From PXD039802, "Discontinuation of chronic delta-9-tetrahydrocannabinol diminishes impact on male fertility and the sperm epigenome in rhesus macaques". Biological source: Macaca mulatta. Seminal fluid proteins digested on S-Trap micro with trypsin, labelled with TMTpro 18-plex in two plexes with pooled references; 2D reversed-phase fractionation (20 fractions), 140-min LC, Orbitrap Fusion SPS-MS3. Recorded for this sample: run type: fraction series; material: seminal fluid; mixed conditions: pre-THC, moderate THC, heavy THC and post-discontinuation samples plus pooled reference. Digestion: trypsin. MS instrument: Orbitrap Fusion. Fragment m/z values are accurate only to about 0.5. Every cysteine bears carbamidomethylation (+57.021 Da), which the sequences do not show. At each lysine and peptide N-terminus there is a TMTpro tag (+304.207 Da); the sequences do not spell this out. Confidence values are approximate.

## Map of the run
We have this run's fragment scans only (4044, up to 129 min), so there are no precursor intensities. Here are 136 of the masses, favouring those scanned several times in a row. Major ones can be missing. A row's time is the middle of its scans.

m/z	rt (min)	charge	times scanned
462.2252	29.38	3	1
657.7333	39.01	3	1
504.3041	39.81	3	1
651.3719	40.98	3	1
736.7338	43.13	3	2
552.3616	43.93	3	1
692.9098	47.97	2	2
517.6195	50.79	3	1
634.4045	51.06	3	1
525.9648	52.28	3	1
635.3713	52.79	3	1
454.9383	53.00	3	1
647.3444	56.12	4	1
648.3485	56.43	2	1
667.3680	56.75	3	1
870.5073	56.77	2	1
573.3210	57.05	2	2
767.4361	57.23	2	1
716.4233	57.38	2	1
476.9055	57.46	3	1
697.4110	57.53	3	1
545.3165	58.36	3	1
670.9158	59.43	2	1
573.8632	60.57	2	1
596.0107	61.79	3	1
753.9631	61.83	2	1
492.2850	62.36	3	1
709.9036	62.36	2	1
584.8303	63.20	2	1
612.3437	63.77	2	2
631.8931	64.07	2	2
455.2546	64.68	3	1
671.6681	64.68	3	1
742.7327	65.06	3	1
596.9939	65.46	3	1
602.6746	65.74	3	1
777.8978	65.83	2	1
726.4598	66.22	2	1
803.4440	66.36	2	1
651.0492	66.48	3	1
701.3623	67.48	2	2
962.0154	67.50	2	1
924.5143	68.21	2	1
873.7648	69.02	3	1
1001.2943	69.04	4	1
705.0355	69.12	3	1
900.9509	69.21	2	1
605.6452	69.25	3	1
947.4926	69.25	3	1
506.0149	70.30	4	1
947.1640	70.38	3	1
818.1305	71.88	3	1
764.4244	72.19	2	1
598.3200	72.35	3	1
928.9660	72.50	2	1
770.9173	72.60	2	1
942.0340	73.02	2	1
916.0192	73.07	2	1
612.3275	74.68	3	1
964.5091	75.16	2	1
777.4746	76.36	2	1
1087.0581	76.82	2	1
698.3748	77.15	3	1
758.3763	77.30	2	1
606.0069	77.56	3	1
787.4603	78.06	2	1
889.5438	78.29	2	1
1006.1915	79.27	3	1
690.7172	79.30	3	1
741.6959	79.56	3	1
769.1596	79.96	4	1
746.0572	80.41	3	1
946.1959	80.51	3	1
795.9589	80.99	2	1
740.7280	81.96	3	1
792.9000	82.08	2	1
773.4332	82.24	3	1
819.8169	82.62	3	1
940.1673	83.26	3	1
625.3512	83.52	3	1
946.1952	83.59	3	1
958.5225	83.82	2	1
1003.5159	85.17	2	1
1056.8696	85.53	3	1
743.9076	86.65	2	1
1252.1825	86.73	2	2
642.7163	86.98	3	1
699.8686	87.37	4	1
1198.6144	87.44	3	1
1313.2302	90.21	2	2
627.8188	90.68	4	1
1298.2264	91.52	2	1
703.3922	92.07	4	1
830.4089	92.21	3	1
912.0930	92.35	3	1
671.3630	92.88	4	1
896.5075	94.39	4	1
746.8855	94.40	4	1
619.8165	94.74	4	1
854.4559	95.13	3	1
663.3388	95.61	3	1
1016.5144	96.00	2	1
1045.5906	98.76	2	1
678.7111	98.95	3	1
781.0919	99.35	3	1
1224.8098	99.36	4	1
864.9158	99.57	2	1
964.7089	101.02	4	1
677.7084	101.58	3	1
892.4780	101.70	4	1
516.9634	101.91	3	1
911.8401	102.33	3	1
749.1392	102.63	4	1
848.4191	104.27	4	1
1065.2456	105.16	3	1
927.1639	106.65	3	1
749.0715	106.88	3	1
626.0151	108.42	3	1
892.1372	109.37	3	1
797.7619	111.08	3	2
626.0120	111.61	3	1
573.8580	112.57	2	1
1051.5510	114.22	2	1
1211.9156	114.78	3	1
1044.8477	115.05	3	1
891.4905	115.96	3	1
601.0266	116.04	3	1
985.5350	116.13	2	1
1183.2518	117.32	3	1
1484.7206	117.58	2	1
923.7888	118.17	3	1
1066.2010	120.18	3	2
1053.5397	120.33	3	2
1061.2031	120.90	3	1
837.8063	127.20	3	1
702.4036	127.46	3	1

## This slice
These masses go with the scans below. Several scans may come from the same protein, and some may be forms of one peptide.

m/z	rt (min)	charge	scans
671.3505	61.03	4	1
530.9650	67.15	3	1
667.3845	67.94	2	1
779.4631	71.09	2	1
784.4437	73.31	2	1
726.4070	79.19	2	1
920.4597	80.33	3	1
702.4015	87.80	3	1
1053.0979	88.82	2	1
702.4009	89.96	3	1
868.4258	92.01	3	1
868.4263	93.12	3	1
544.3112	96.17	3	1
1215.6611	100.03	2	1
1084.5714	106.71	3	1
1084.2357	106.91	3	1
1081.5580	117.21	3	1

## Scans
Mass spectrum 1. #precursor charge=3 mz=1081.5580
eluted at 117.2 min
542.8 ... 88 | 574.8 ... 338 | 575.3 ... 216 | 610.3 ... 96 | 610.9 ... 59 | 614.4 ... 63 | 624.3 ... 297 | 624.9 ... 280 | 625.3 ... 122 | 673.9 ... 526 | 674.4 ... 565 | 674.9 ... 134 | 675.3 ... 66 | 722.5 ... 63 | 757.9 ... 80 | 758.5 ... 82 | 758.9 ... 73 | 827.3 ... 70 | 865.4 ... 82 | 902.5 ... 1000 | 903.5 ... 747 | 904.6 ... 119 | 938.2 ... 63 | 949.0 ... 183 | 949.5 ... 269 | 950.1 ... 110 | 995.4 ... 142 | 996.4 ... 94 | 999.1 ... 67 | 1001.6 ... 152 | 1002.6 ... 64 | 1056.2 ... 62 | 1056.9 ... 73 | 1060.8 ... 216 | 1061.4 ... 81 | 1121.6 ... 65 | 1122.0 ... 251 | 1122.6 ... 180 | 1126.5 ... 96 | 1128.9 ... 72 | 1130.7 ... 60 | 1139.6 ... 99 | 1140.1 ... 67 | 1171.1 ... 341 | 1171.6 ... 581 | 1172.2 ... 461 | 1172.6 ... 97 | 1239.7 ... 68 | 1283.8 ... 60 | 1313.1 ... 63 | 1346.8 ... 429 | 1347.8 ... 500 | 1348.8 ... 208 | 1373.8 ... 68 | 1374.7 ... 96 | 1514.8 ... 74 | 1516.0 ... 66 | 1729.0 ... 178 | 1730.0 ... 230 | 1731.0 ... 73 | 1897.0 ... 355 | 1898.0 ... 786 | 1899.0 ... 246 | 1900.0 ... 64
Fragment ions:
902.5	y8
673.9	b9^2+
1347.8	y24-H2O^2+
1346.8	b9
1897.0	y17
1171.1	b18^2+
574.8	b7^2+
624.3	b8^2+
1122.0	b17^2+
1730.0	y15 13C
949.0	y17^2+
1729.0	y15
1001.6	y9
757.9	b11^2+
1514.8	b11
1373.8	y12
1516.0	b11 13C
1002.6	y9 13C
722.5	b10^2+
Leading candidate: LLM(ox)AHFDVVPAPEEGWEVPPFSGLER
Certainty: 0.90

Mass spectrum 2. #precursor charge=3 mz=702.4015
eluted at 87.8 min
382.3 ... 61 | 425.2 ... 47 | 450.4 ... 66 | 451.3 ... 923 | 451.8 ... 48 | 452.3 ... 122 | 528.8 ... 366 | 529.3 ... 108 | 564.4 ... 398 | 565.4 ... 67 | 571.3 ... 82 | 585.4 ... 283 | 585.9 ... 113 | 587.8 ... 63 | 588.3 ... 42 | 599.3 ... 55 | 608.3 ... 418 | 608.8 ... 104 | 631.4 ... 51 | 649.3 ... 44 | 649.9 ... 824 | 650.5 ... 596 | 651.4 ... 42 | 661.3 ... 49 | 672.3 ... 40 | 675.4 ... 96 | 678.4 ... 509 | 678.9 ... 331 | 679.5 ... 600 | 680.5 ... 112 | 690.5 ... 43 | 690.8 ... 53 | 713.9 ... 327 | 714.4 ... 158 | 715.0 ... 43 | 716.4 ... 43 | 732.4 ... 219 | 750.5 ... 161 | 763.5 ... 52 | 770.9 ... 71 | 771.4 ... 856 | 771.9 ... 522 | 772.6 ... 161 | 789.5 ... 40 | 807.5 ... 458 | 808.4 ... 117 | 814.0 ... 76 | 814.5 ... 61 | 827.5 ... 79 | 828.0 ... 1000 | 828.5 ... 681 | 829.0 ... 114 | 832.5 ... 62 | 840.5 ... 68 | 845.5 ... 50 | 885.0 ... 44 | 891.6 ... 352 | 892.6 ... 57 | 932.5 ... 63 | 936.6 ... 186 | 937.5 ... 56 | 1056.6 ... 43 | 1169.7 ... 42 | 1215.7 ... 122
Fragment ions:
828.0	b12^2+
451.3	y1
771.4	b11^2+
649.9	b8^2+
679.5	y3
678.4	b9^2+
807.5	y5
564.4	y2
528.8	b6^2+
713.9	b10^2+
585.4	b7^2+
732.4	y4-H2O
936.6	y6
750.5	y4
808.4	y5 13C
680.5	y3 13C
840.5	b4
565.4	y2 13C
832.5	y12^2+
937.5	y6 13C
1056.6	b6
1169.7	b7
789.5	y5-H2O
Leading candidate: HWLVTDIEGADLK
Certainty: 0.99

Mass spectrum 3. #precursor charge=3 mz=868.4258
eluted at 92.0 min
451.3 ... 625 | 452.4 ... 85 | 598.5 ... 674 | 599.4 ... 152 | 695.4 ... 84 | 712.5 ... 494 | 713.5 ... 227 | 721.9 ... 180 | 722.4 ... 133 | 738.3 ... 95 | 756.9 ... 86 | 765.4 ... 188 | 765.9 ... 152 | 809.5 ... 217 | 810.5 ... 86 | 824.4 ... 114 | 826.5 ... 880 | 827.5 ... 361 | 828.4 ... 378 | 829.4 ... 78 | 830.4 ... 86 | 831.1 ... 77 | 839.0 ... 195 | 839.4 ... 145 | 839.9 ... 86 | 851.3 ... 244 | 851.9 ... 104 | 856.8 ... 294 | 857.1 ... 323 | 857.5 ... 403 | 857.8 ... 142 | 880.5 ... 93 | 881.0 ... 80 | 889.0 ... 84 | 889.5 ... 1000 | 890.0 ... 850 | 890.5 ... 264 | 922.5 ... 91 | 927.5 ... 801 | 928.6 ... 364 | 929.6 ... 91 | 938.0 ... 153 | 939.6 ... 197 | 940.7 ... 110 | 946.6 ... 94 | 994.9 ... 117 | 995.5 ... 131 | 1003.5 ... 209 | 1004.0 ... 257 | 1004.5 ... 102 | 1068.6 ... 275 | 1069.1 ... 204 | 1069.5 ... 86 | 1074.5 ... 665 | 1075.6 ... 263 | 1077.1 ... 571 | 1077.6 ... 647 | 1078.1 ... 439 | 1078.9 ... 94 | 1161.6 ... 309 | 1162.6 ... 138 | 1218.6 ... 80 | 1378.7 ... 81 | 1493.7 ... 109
Fragment ions:
889.5	b13^2+
826.5	y4
927.5	b5
598.5	y2
1074.5	b6
451.3	y1
1077.1	b16^2+
712.5	y3
828.4	b4
928.6	b5 13C
827.5	y4 13C
1161.6	b7
1075.6	b6 13C
713.5	y3 13C
809.5	y4-NH3
1003.5	b15^2+
939.6	y5
839.0	y12^2+
765.4	y11^2+
721.9	y10^2+
599.4	y2 13C
1162.6	b7 13C
940.7	y5 13C
1493.7	b10
738.3	b10-H2O^2+
946.6	b14^2+
810.5	y4-NH3 13C
452.4	y1 13C
695.4	y3-NH3
1378.7	b9
1218.6	b8
829.4	b4 13C
Leading candidate: CESFVFSGCDGNLNNFK
Certainty: 0.99

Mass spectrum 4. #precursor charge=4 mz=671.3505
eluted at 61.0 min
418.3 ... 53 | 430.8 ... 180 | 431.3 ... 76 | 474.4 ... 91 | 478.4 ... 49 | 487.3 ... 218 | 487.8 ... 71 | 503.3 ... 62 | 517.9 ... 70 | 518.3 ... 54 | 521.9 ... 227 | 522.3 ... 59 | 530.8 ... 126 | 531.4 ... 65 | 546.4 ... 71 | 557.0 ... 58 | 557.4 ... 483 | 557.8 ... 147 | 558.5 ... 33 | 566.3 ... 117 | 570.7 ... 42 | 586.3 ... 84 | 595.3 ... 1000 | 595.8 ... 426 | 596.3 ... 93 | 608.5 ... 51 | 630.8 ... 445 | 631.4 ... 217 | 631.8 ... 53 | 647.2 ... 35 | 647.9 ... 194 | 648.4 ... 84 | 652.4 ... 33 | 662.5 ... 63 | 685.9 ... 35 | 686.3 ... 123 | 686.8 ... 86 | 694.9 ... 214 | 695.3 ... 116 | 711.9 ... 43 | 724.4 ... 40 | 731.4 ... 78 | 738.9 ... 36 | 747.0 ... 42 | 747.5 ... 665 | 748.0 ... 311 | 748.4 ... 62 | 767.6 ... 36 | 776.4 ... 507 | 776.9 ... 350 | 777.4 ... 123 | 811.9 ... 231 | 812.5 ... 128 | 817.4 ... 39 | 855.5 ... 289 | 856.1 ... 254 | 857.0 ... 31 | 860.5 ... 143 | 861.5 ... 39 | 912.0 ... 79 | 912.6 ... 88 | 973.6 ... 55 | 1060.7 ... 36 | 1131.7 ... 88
Fragment ions:
595.3	y11^2+
747.5	b11^2+
776.4	y14^2+
630.8	y12^2+
855.5	y16^2+
811.9	y15^2+
694.9	y13^2+
860.5	b5
1131.7	b8
912.0	y17^2+
731.4	b4
546.4	b2
973.6	b6
418.3	b1
861.5	b5 13C
Leading candidate: IQGQELSAYQAPSPPAHSGFHR
Certainty: 0.99

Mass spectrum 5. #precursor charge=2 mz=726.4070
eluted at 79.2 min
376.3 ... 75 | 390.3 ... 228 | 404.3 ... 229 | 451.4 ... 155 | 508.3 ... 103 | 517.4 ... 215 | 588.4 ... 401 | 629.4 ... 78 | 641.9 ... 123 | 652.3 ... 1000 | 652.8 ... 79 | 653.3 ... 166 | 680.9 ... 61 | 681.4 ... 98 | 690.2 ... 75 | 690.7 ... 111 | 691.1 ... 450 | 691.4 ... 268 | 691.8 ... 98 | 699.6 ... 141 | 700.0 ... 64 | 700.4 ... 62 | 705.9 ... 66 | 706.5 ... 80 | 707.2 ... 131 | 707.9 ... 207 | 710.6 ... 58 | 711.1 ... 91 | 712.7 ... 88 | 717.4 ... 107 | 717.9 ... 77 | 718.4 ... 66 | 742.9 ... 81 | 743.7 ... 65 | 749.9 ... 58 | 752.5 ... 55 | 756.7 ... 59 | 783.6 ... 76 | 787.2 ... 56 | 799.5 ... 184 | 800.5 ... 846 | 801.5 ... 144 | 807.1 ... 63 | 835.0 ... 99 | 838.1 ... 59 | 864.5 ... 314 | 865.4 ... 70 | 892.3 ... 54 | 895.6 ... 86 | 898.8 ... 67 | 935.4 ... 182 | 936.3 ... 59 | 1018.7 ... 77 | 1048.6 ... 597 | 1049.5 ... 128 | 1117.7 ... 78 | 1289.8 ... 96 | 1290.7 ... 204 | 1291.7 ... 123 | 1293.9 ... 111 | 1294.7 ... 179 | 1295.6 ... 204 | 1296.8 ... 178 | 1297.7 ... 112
Fragment ions:
652.3	y5
800.5	b5
1048.6	y9
588.4	b3
864.5	y7
404.3	b1
517.4	b2
935.4	y8
801.5	b5 13C
1049.5	y9 13C
717.4	prec-H2O^2+
1117.7	b8
1018.7	b7
376.3	a1
865.4	y7 13C
936.3	y8 13C
Leading candidate: VLAPDAFVCR
Certainty: 0.99

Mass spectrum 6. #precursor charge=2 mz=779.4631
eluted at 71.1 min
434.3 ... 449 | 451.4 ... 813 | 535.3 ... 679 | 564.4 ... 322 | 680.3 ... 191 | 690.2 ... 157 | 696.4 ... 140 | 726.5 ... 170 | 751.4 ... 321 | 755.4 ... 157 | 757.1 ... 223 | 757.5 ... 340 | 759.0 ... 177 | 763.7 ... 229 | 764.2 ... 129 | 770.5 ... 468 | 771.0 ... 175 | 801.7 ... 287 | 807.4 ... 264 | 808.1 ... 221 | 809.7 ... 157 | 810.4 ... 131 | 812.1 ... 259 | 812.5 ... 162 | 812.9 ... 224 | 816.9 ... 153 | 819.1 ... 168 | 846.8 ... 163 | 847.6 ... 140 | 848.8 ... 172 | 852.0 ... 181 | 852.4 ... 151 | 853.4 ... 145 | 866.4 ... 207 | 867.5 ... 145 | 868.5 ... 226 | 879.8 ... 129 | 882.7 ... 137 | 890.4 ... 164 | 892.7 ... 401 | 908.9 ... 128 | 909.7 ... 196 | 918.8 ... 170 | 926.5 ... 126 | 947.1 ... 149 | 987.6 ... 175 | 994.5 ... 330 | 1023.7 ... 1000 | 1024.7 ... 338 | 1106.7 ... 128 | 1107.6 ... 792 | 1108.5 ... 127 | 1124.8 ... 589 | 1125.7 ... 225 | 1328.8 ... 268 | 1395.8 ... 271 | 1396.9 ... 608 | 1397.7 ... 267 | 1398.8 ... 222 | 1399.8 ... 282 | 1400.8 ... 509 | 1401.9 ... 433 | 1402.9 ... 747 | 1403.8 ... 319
Fragment ions:
1023.7	y6
451.4	y1
1107.6	b7
535.3	b2
1124.8	y7
770.5	prec-H2O^2+
434.3	b1
1024.7	y6 13C
994.5	b6
564.4	y2
1125.7	y7 13C
866.4	b5
867.5	b5 13C
1106.7	y7-H2O
1108.5	b7 13C
926.5	y5
Leading candidate: ETPFSQIK
Certainty: 0.99

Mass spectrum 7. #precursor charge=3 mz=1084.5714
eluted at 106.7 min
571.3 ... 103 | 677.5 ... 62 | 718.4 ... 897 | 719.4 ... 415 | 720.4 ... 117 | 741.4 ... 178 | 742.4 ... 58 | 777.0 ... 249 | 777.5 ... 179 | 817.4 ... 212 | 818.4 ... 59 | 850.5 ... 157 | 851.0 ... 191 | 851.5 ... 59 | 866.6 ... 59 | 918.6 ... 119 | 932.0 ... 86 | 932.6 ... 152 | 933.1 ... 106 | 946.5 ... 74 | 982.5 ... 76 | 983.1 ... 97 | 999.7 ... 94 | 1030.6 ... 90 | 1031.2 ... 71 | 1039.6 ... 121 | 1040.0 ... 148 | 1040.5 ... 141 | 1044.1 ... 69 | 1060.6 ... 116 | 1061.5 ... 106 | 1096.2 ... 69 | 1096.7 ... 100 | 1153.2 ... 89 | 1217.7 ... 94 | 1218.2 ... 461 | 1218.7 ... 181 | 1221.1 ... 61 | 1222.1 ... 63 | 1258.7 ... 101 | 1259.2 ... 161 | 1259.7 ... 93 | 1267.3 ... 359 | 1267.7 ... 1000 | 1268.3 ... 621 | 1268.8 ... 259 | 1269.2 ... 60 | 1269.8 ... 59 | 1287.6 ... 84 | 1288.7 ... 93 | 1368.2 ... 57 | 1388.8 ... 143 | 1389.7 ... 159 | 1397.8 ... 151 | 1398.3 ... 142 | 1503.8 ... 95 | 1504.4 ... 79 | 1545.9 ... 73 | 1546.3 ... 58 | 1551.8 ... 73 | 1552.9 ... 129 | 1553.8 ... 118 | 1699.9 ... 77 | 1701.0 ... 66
Fragment ions:
718.4	y6
719.4	y6 13C
1267.3	b16^2+
817.4	y7
741.4	b7^2+
1040.0	b12^2+
1552.9	b8
1553.8	b8 13C
1060.6	y9
1217.7	b15^2+
1030.6	b12-H2O^2+
1153.2	b14^2+
932.0	b10^2+
1287.6	y11
1699.9	b9
982.5	b11^2+
1551.8	y13
1096.2	b13^2+
1701.0	b9 13C
866.6	b2
818.4	y7 13C
Leading candidate: KEPFELEAFYTNLNEVPYPDAR at M+1
Certainty: 0.60

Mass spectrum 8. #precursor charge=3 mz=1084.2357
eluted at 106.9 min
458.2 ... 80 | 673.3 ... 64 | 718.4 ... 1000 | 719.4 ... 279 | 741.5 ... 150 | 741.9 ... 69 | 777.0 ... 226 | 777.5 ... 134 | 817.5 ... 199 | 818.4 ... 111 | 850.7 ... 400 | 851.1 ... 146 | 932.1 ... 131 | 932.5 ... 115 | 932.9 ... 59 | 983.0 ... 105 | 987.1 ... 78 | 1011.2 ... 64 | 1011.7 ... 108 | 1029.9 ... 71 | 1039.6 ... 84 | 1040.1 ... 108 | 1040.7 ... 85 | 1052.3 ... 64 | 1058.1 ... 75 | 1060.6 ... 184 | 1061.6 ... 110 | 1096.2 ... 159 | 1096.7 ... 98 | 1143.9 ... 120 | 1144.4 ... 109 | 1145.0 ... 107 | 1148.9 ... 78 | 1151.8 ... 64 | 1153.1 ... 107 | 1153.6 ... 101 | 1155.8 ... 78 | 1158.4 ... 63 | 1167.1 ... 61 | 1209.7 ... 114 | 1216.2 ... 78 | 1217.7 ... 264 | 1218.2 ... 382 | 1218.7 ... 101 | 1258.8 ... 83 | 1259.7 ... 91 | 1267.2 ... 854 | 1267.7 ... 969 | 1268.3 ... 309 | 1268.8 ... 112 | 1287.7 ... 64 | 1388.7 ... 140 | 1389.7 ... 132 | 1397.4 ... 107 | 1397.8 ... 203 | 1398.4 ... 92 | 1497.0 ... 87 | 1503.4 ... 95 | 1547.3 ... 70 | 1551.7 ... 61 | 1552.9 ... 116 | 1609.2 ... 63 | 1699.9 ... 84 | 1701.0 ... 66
Fragment ions:
718.4	y6
1267.2	b16^2+
850.7	b9^2+
719.4	y6 13C
1217.7	b15^2+
817.5	y7
1060.6	y9
1096.2	b13^2+
741.5	b7^2+
1388.7	y12
1389.7	y12 13C
932.1	b10^2+
1552.9	b8
818.4	y7 13C
1061.6	y9 13C
1144.4	b14-H2O^2+ or y19^2+
1153.1	b14^2+
1397.4	b18^2+
983.0	b11^2+
1503.4	b20^2+
1039.6	b12^2+
1699.9	b9
458.2	y4
1155.8	y10-H2O
1701.0	b9 13C
1287.7	y11
1551.7	y13
Leading candidate: KEPFELEAFYTNLNEVPYPDAR
Certainty: 0.99

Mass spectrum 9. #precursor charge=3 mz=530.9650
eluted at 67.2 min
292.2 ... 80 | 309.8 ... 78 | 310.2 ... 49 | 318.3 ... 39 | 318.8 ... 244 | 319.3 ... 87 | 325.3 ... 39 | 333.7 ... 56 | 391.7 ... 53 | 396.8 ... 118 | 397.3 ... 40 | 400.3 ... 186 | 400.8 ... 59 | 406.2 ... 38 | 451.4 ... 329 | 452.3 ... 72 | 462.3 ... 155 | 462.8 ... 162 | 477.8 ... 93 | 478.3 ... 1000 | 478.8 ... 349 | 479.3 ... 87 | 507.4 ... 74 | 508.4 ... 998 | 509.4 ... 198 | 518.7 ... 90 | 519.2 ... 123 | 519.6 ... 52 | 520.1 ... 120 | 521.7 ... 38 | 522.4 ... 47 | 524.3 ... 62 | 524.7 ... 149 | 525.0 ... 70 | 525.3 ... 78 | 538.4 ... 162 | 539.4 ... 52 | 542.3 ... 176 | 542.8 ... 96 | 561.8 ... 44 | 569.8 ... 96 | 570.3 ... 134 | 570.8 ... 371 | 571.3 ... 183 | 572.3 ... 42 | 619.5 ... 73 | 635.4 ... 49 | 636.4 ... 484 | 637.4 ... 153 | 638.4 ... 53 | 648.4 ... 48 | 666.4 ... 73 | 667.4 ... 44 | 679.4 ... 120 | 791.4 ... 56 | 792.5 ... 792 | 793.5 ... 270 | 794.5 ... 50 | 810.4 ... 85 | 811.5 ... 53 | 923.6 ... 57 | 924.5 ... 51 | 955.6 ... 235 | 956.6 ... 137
Fragment ions:
478.3	b5^2+
508.4	y2
792.5	b4
636.4	y3
570.8	b7^2+
451.4	y1
793.5	b4 13C
318.8	y3^2+
955.6	b5
509.4	y2 13C
400.3	y4^2+
542.3	b6^2+
637.4	y3 13C
956.6	b5 13C
679.4	b3
396.8	b4^2+
452.3	y1 13C
561.8	b7-H2O^2+
Leading candidate: MDQLYQGK
Certainty: 0.99

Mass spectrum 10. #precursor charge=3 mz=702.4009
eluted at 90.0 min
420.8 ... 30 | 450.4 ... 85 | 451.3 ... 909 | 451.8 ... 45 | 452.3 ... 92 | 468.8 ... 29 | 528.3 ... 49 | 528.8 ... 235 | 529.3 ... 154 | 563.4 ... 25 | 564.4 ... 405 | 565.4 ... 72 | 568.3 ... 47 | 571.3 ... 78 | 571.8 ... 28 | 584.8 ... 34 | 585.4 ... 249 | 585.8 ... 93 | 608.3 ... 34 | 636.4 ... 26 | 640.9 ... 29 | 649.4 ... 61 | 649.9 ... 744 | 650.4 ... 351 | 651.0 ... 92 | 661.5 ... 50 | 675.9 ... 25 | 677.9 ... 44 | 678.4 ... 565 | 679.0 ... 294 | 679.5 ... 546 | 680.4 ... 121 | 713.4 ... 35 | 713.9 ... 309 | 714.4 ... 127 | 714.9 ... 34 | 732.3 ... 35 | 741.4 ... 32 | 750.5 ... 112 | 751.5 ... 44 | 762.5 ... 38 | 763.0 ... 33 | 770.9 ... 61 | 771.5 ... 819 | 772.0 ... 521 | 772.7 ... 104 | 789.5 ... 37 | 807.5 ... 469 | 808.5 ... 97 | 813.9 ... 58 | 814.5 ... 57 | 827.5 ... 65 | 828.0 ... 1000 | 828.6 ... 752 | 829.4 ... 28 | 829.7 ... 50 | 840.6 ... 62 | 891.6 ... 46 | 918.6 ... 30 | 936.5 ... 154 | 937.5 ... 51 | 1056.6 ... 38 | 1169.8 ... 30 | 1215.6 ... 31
Same precursor as scan 2, but 2 min later. The peaks in common include that scan's b10^2+, b11^2+, b12^2+, y1, y2, y4, y5 and y6.
Fragment ions:
828.0	b12^2+
451.3	y1
771.5	b11^2+
649.9	b8^2+
678.4	b9^2+
807.5	y5
564.4	y2
713.9	b10^2+
585.4	b7^2+
528.8	b6^2+
936.5	y6
750.5	y4
808.5	y5 13C
565.4	y2 13C
840.6	b4
937.5	y6 13C
661.5	y3-H2O
751.5	y4 13C
1056.6	b6
789.5	y5-H2O
713.4	a3
741.4	b3
420.8	b4^2+
1169.8	b7
918.6	y6-H2O
468.8	y6^2+
Leading candidate: HWLVTDIEGADLK
Certainty: 0.99

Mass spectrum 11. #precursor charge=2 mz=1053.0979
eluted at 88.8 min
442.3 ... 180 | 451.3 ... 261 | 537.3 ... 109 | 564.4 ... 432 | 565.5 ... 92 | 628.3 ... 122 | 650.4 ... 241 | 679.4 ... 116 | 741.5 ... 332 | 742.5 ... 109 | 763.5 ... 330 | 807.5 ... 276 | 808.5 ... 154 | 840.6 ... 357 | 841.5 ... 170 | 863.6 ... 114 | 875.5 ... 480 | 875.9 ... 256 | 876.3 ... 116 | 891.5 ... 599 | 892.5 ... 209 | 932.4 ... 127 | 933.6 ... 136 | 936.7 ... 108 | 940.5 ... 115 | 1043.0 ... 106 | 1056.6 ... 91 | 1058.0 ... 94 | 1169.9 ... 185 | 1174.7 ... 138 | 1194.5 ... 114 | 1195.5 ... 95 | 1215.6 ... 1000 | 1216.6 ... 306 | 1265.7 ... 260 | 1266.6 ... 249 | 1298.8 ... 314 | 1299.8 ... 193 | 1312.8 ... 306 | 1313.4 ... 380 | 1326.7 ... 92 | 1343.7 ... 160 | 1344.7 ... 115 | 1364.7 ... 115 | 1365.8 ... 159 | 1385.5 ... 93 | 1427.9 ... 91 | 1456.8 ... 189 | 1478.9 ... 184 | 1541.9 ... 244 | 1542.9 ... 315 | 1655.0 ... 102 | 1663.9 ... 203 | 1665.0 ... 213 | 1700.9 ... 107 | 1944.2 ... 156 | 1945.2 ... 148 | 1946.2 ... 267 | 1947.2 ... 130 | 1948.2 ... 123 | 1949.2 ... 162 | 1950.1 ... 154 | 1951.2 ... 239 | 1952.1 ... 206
The same neutral mass as scan 10, at another charge. Recurring here: scan 10's b3, b4, b6, y1, y2 and y5.
Fragment ions:
564.4	y2
840.6	b4
741.5	b3
1298.8	b8
807.5	y5
451.3	y1
1265.7	y9
1266.6	y9 13C
1541.9	b11
1665.0	y12 13C
1663.9	y12
1299.8	b8 13C
442.3	b1
841.5	b4 13C
808.5	y5 13C
628.3	b2
679.4	y3
1364.7	y10
742.5	b3 13C
1655.0	b12
565.5	y2 13C
1056.6	b6
Leading candidate: HWLVTDIEGADLK
Certainty: 0.99

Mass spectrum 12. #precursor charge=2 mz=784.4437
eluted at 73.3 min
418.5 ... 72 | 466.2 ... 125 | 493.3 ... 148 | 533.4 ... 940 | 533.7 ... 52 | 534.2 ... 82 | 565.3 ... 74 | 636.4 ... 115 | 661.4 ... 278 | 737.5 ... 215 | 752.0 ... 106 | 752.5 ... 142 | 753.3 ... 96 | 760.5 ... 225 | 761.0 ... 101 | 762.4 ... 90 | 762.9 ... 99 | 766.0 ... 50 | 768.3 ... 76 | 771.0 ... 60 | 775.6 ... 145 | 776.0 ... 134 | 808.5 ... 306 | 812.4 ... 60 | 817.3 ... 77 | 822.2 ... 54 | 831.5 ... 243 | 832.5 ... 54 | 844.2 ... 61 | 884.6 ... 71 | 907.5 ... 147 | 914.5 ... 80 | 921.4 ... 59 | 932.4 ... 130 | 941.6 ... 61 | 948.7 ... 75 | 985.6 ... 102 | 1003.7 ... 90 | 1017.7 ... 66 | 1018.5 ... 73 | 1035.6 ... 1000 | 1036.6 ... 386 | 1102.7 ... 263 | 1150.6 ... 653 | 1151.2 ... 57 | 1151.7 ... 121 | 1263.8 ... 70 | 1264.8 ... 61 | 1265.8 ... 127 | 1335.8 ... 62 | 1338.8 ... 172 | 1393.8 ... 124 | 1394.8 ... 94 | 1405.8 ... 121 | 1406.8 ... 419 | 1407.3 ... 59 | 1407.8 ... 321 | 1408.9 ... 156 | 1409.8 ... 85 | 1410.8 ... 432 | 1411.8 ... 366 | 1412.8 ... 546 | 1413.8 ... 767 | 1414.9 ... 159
Fragment ions:
1035.6	y9
533.4	b2
1150.6	y10
1036.6	y9 13C
808.5	y7
661.4	b3
1102.7	b8
831.5	b5
760.5	b4
737.5	y6
907.5	y8
775.6	prec-H2O^2+
1265.8	b9
466.2	y3
1393.8	b10
636.4	y5
985.6	b7-H2O
1394.8	b10 13C
1003.7	b7
914.5	b6-H2O
565.3	y4
1018.5	y9-NH3
418.5	b1
1017.7	y9-H2O
832.5	b5 13C
Leading candidate: LDQVATAVYQR
Certainty: 0.99

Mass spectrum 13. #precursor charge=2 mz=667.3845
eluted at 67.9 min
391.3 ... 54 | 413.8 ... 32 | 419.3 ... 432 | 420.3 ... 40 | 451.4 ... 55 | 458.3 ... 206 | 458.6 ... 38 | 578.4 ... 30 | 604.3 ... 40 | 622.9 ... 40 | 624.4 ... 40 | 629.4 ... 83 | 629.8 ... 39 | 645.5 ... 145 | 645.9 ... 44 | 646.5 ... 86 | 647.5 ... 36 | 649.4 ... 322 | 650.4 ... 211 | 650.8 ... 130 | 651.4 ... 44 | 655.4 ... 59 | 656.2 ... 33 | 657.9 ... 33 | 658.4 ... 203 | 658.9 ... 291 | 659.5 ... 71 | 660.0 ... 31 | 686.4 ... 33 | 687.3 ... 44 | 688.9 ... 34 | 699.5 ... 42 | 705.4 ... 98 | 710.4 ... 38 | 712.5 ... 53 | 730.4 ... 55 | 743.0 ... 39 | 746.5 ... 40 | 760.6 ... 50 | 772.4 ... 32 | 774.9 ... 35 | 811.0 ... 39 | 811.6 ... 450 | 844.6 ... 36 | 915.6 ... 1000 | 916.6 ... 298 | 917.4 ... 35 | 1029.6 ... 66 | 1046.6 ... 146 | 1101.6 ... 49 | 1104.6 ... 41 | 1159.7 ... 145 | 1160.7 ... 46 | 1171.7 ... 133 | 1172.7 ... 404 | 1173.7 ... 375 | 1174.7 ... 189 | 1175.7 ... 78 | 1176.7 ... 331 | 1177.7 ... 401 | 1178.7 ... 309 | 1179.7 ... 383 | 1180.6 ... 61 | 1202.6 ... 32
Fragment ions:
915.6	y8
419.3	y3 or b1
916.6	y8 13C
458.3	y8^2+
658.4	prec-H2O^2+
1046.6	b7
1159.7	b8
705.4	y6
629.4	b3
1029.6	b7-NH3
730.4	b4
391.3	a1
712.5	b4-H2O
1160.7	b8 13C
687.3	y6-H2O
604.3	y5
844.6	b5
Leading candidate: NPLTNAMIR
Certainty: 0.99

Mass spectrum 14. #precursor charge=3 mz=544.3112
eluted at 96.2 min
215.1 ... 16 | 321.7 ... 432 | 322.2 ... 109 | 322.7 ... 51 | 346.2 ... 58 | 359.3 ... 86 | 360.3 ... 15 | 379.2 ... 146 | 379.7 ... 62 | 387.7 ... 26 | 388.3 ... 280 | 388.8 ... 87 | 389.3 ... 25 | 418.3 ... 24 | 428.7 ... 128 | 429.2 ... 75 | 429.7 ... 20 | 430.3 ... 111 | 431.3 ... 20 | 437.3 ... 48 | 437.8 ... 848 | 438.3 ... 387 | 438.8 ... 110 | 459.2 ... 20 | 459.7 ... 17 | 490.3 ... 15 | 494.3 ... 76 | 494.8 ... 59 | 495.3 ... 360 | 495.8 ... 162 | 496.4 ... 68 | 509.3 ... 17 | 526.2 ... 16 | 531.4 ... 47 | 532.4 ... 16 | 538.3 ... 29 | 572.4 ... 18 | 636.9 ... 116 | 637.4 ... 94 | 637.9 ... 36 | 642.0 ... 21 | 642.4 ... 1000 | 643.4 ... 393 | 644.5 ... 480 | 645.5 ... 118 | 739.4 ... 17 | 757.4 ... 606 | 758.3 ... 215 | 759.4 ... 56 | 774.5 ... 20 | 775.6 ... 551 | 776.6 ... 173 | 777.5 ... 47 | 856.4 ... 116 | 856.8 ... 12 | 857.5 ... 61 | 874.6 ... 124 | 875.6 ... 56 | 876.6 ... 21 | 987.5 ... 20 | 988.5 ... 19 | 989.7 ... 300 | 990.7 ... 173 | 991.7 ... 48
Fragment ions:
642.4	y6
437.8	b5^2+
757.4	y7
775.6	b4
644.5	b3
321.7	y6^2+
643.4	y6 13C
495.3	b6^2+
989.7	b6
388.3	b4^2+
758.3	y7 13C
990.7	b6 13C
776.6	b4 13C
379.2	y7^2+
428.7	y8^2+
874.6	b5
645.5	b3 13C
856.4	y8
636.9	b9^2+
430.3	y4
359.3	y3
494.3	y9^2+
875.6	b5 13C
531.4	b2
418.3	b1
431.3	y4 13C
987.5	y9
532.4	b2 13C
360.3	y3 13C
Leading candidate: ILLMVDPDAPSR
Certainty: 0.99

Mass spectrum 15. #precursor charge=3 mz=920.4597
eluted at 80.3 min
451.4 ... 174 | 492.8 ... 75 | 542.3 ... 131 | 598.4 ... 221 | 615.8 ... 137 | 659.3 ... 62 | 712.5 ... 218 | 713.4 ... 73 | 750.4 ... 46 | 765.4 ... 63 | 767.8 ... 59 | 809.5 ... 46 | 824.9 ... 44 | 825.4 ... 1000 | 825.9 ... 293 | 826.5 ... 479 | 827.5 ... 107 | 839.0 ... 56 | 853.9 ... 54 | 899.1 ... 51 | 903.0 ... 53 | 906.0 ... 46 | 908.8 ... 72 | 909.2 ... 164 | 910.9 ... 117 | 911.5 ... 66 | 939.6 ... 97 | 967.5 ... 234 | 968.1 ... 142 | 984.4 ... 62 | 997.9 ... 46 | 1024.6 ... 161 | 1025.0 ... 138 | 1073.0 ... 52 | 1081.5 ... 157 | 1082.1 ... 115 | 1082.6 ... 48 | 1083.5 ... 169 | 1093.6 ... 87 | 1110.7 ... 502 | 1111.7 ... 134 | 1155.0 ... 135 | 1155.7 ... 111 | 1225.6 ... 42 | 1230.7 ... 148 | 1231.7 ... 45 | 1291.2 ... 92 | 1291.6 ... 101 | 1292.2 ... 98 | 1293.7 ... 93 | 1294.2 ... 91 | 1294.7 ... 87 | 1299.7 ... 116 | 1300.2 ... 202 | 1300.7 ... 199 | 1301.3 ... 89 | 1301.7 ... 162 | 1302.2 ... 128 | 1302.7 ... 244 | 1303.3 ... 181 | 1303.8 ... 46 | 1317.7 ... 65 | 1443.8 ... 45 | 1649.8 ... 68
Compared with scan 3, this peptide measures about 156.10 Da heavier. The peaks in common include that scan's y1, y2, y3, y4, y5, y11^2+ and y12^2+. Shifted by that mass: that scan's b4 to 984.4 (b5 here), b5 to 1083.5 (b6 here), b6 to 1230.7 (b7 here), b7 to 1317.7 (b8 here), b10 to 1649.8 (b11 here).
Fragment ions:
825.4	b11^2+
1110.7	y7
826.5	y4
967.5	b14^2+ or b5-NH3
598.4	y2
712.5	y3
1300.7	b8-NH3
451.4	y1
1083.5	b6
1024.6	b15^2+
1081.5	b16^2+
1230.7	b7
615.8	b7^2+
1155.0	b17^2+
1111.7	y7 13C
542.3	b6^2+
910.9	b13^2+
1299.7	b8-H2O
827.5	y4 13C
939.6	y5
1093.6	y7-NH3
492.8	b5^2+
713.4	y3 13C
1649.8	b11
1317.7	b8
765.4	y11^2+
659.3	b8^2+
984.4	b5
767.8	b10^2+
839.0	y12^2+
853.9	b12^2+
750.4	b3
1231.7	b7 13C
1225.6	y8
Leading candidate: RCESFVFSGCDGNLNNFK
Certainty: 0.99

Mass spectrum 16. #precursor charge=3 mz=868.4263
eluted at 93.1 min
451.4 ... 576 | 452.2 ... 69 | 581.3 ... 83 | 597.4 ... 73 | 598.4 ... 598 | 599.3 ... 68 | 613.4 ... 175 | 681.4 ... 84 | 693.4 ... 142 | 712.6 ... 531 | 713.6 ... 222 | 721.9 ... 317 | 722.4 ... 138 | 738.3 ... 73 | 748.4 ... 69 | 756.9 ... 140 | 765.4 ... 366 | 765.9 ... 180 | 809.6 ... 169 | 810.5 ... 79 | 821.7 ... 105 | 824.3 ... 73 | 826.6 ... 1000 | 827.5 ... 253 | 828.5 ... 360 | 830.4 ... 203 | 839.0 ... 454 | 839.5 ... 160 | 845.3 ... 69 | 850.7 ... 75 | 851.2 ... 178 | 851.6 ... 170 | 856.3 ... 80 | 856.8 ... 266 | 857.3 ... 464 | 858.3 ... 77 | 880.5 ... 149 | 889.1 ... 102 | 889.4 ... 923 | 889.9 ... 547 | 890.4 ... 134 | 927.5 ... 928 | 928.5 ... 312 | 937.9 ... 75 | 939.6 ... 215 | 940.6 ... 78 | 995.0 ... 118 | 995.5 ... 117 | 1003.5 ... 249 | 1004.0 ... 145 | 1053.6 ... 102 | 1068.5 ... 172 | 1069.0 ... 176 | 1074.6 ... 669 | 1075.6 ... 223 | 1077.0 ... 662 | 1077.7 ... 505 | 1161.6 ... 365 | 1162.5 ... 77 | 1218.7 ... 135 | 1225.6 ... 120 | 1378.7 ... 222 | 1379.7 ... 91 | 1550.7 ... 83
The same precursor as scan 3. Recurring here: scan 3's y1, y2, y3, y4, y5, y10^2+, y11^2+ and y12^2+.
Fragment ions:
826.6	y4
927.5	b5
889.4	b13^2+
1074.6	b6
1077.0	b16^2+
598.4	y2
451.4	y1
712.6	y3
839.0	y12^2+
765.4	y11^2+
1161.6	b7
828.5	b4
721.9	y10^2+
928.5	b5 13C
827.5	y4 13C
1003.5	b15^2+
1075.6	b6 13C
1378.7	b9
713.6	y3 13C
939.6	y5
613.4	y8^2+
809.6	y4-NH3
693.4	y9^2+
1218.7	b8
1225.6	y8
1053.6	y6
1379.7	b9 13C
681.4	b3
581.3	b7^2+ or y2-NH3
1550.7	b11
940.6	y5 13C
1162.5	b7 13C
738.3	b10-H2O^2+
452.2	y1 13C
599.3	y2 13C
Leading candidate: CESFVFSGCDGNLNNFK
Certainty: 0.99

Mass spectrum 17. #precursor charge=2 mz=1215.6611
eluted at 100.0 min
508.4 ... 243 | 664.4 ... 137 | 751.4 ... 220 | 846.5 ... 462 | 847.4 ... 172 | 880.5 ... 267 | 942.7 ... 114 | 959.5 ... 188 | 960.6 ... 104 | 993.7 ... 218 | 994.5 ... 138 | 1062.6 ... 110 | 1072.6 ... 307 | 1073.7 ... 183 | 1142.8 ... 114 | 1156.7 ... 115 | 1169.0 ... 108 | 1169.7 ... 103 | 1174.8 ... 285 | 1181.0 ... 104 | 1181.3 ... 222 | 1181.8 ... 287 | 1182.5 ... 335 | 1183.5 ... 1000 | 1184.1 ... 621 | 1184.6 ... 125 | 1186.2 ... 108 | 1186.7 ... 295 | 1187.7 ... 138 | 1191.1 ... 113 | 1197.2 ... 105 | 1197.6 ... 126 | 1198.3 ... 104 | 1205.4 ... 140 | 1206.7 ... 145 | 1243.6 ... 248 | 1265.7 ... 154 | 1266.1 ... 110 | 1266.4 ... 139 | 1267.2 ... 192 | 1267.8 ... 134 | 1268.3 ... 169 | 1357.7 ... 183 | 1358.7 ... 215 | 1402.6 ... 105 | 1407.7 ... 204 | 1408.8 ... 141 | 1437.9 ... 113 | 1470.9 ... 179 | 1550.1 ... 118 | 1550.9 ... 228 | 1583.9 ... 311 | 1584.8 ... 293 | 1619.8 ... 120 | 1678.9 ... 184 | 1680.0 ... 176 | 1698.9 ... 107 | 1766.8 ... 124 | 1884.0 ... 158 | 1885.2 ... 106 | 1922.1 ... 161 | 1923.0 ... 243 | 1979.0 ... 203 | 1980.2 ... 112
Fragment ions:
1583.9	y11
1584.8	y11 13C
880.5	y5
1243.6	y8
1923.0	b14
508.4	y2
1550.9	b11
751.4	y4
993.7	y6
1357.7	y9
1470.9	y10
1884.0	y14
1206.7	prec-H2O^2+
994.5	y6 13C
1156.7	y7
942.7	y14^2+
1437.9	b10
1698.9	y12
1885.2	y14 13C
1169.7	b8-H2O
Leading candidate: Q(deam)LGQDLLNSYIENEGK
Certainty: 0.65
Other contenders: QLGQDLLNSYIENEGK at M+1, probability 0.10; QLGQDLLN(deam)SYIENEGK, probability 0.10; QLGQ(deam)DLLNSYIENEGK, probability 0.05

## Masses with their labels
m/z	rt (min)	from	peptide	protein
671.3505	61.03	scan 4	IQGQELSAYQAPSPPAHSGFHR	PEBP4
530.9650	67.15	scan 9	MDQLYQGK	IZUMO4
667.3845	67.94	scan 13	NPLTNAMIR	PM20D1
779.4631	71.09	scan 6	ETPFSQIK	KLKB1
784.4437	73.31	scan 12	LDQVATAVYQR	IZUMO4
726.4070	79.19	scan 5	VLAPDAFVCR	KLKB1
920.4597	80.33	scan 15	RCESFVFSGCDGNLNNFK	SPINT4
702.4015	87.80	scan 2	HWLVTDIEGADLK	PEBP4
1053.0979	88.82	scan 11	HWLVTDIEGADLK	PEBP4
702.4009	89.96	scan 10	HWLVTDIEGADLK	PEBP4
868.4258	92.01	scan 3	CESFVFSGCDGNLNNFK	SPINT4
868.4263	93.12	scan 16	CESFVFSGCDGNLNNFK	SPINT4
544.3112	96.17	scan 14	ILLMVDPDAPSR	PEBP4
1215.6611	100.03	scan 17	Q(deam)LGQDLLNSYIENEGK (modification uncertain)	HSPA4L
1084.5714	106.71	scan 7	KEPFELEAFYTNLNEVPYPDAR at M+1 (uncertain)	HSPA4L, if the peptide is right
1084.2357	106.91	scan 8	KEPFELEAFYTNLNEVPYPDAR	HSPA4L
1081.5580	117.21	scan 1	LLM(ox)AHFDVVPAPEEGWEVPPFSGLER	PM20D1

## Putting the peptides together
- Scans 1 and 13: 2 peptides of Peptidase M20 domain containing 1 (PM20D1, A0A5F7ZJ41). These scans cover residues 121-146 and 327-335 of its 528 residues.
- Scans 2, 4, 10, 11 and 14: 3 peptides of Phosphatidylethanolamine binding protein 4 (PEBP4, F6S0N0). These scans cover residues 91-102, 112-124 and 128-149 of its 223 residues.
- Scans 3, 15 and 16: 2 peptides of Serine peptidase inhibitor, Kunitz type 4 (SPINT4, F7E004). These scans cover residues 65-82 of its 101 residues.
- Scans 5 and 6: 2 peptides of Plasma kallikrein (KLKB1, A0A1D5Q7U7). These scans cover residues 219-228 and 460-467 of its 638 residues.
- Scans 8 and 17: 2 peptides of Heat shock 70 kDa protein 4L (HSPA4L, A0A1D5R641). These scans cover residues 437-458 and 592-607 of its 840 residues. Scan 7 may belong here too.
- Scans 9 and 12: 2 peptides of IZUMO family member 4 (IZUMO4, F6RDJ1). These scans cover residues 77-95 of its 219 residues.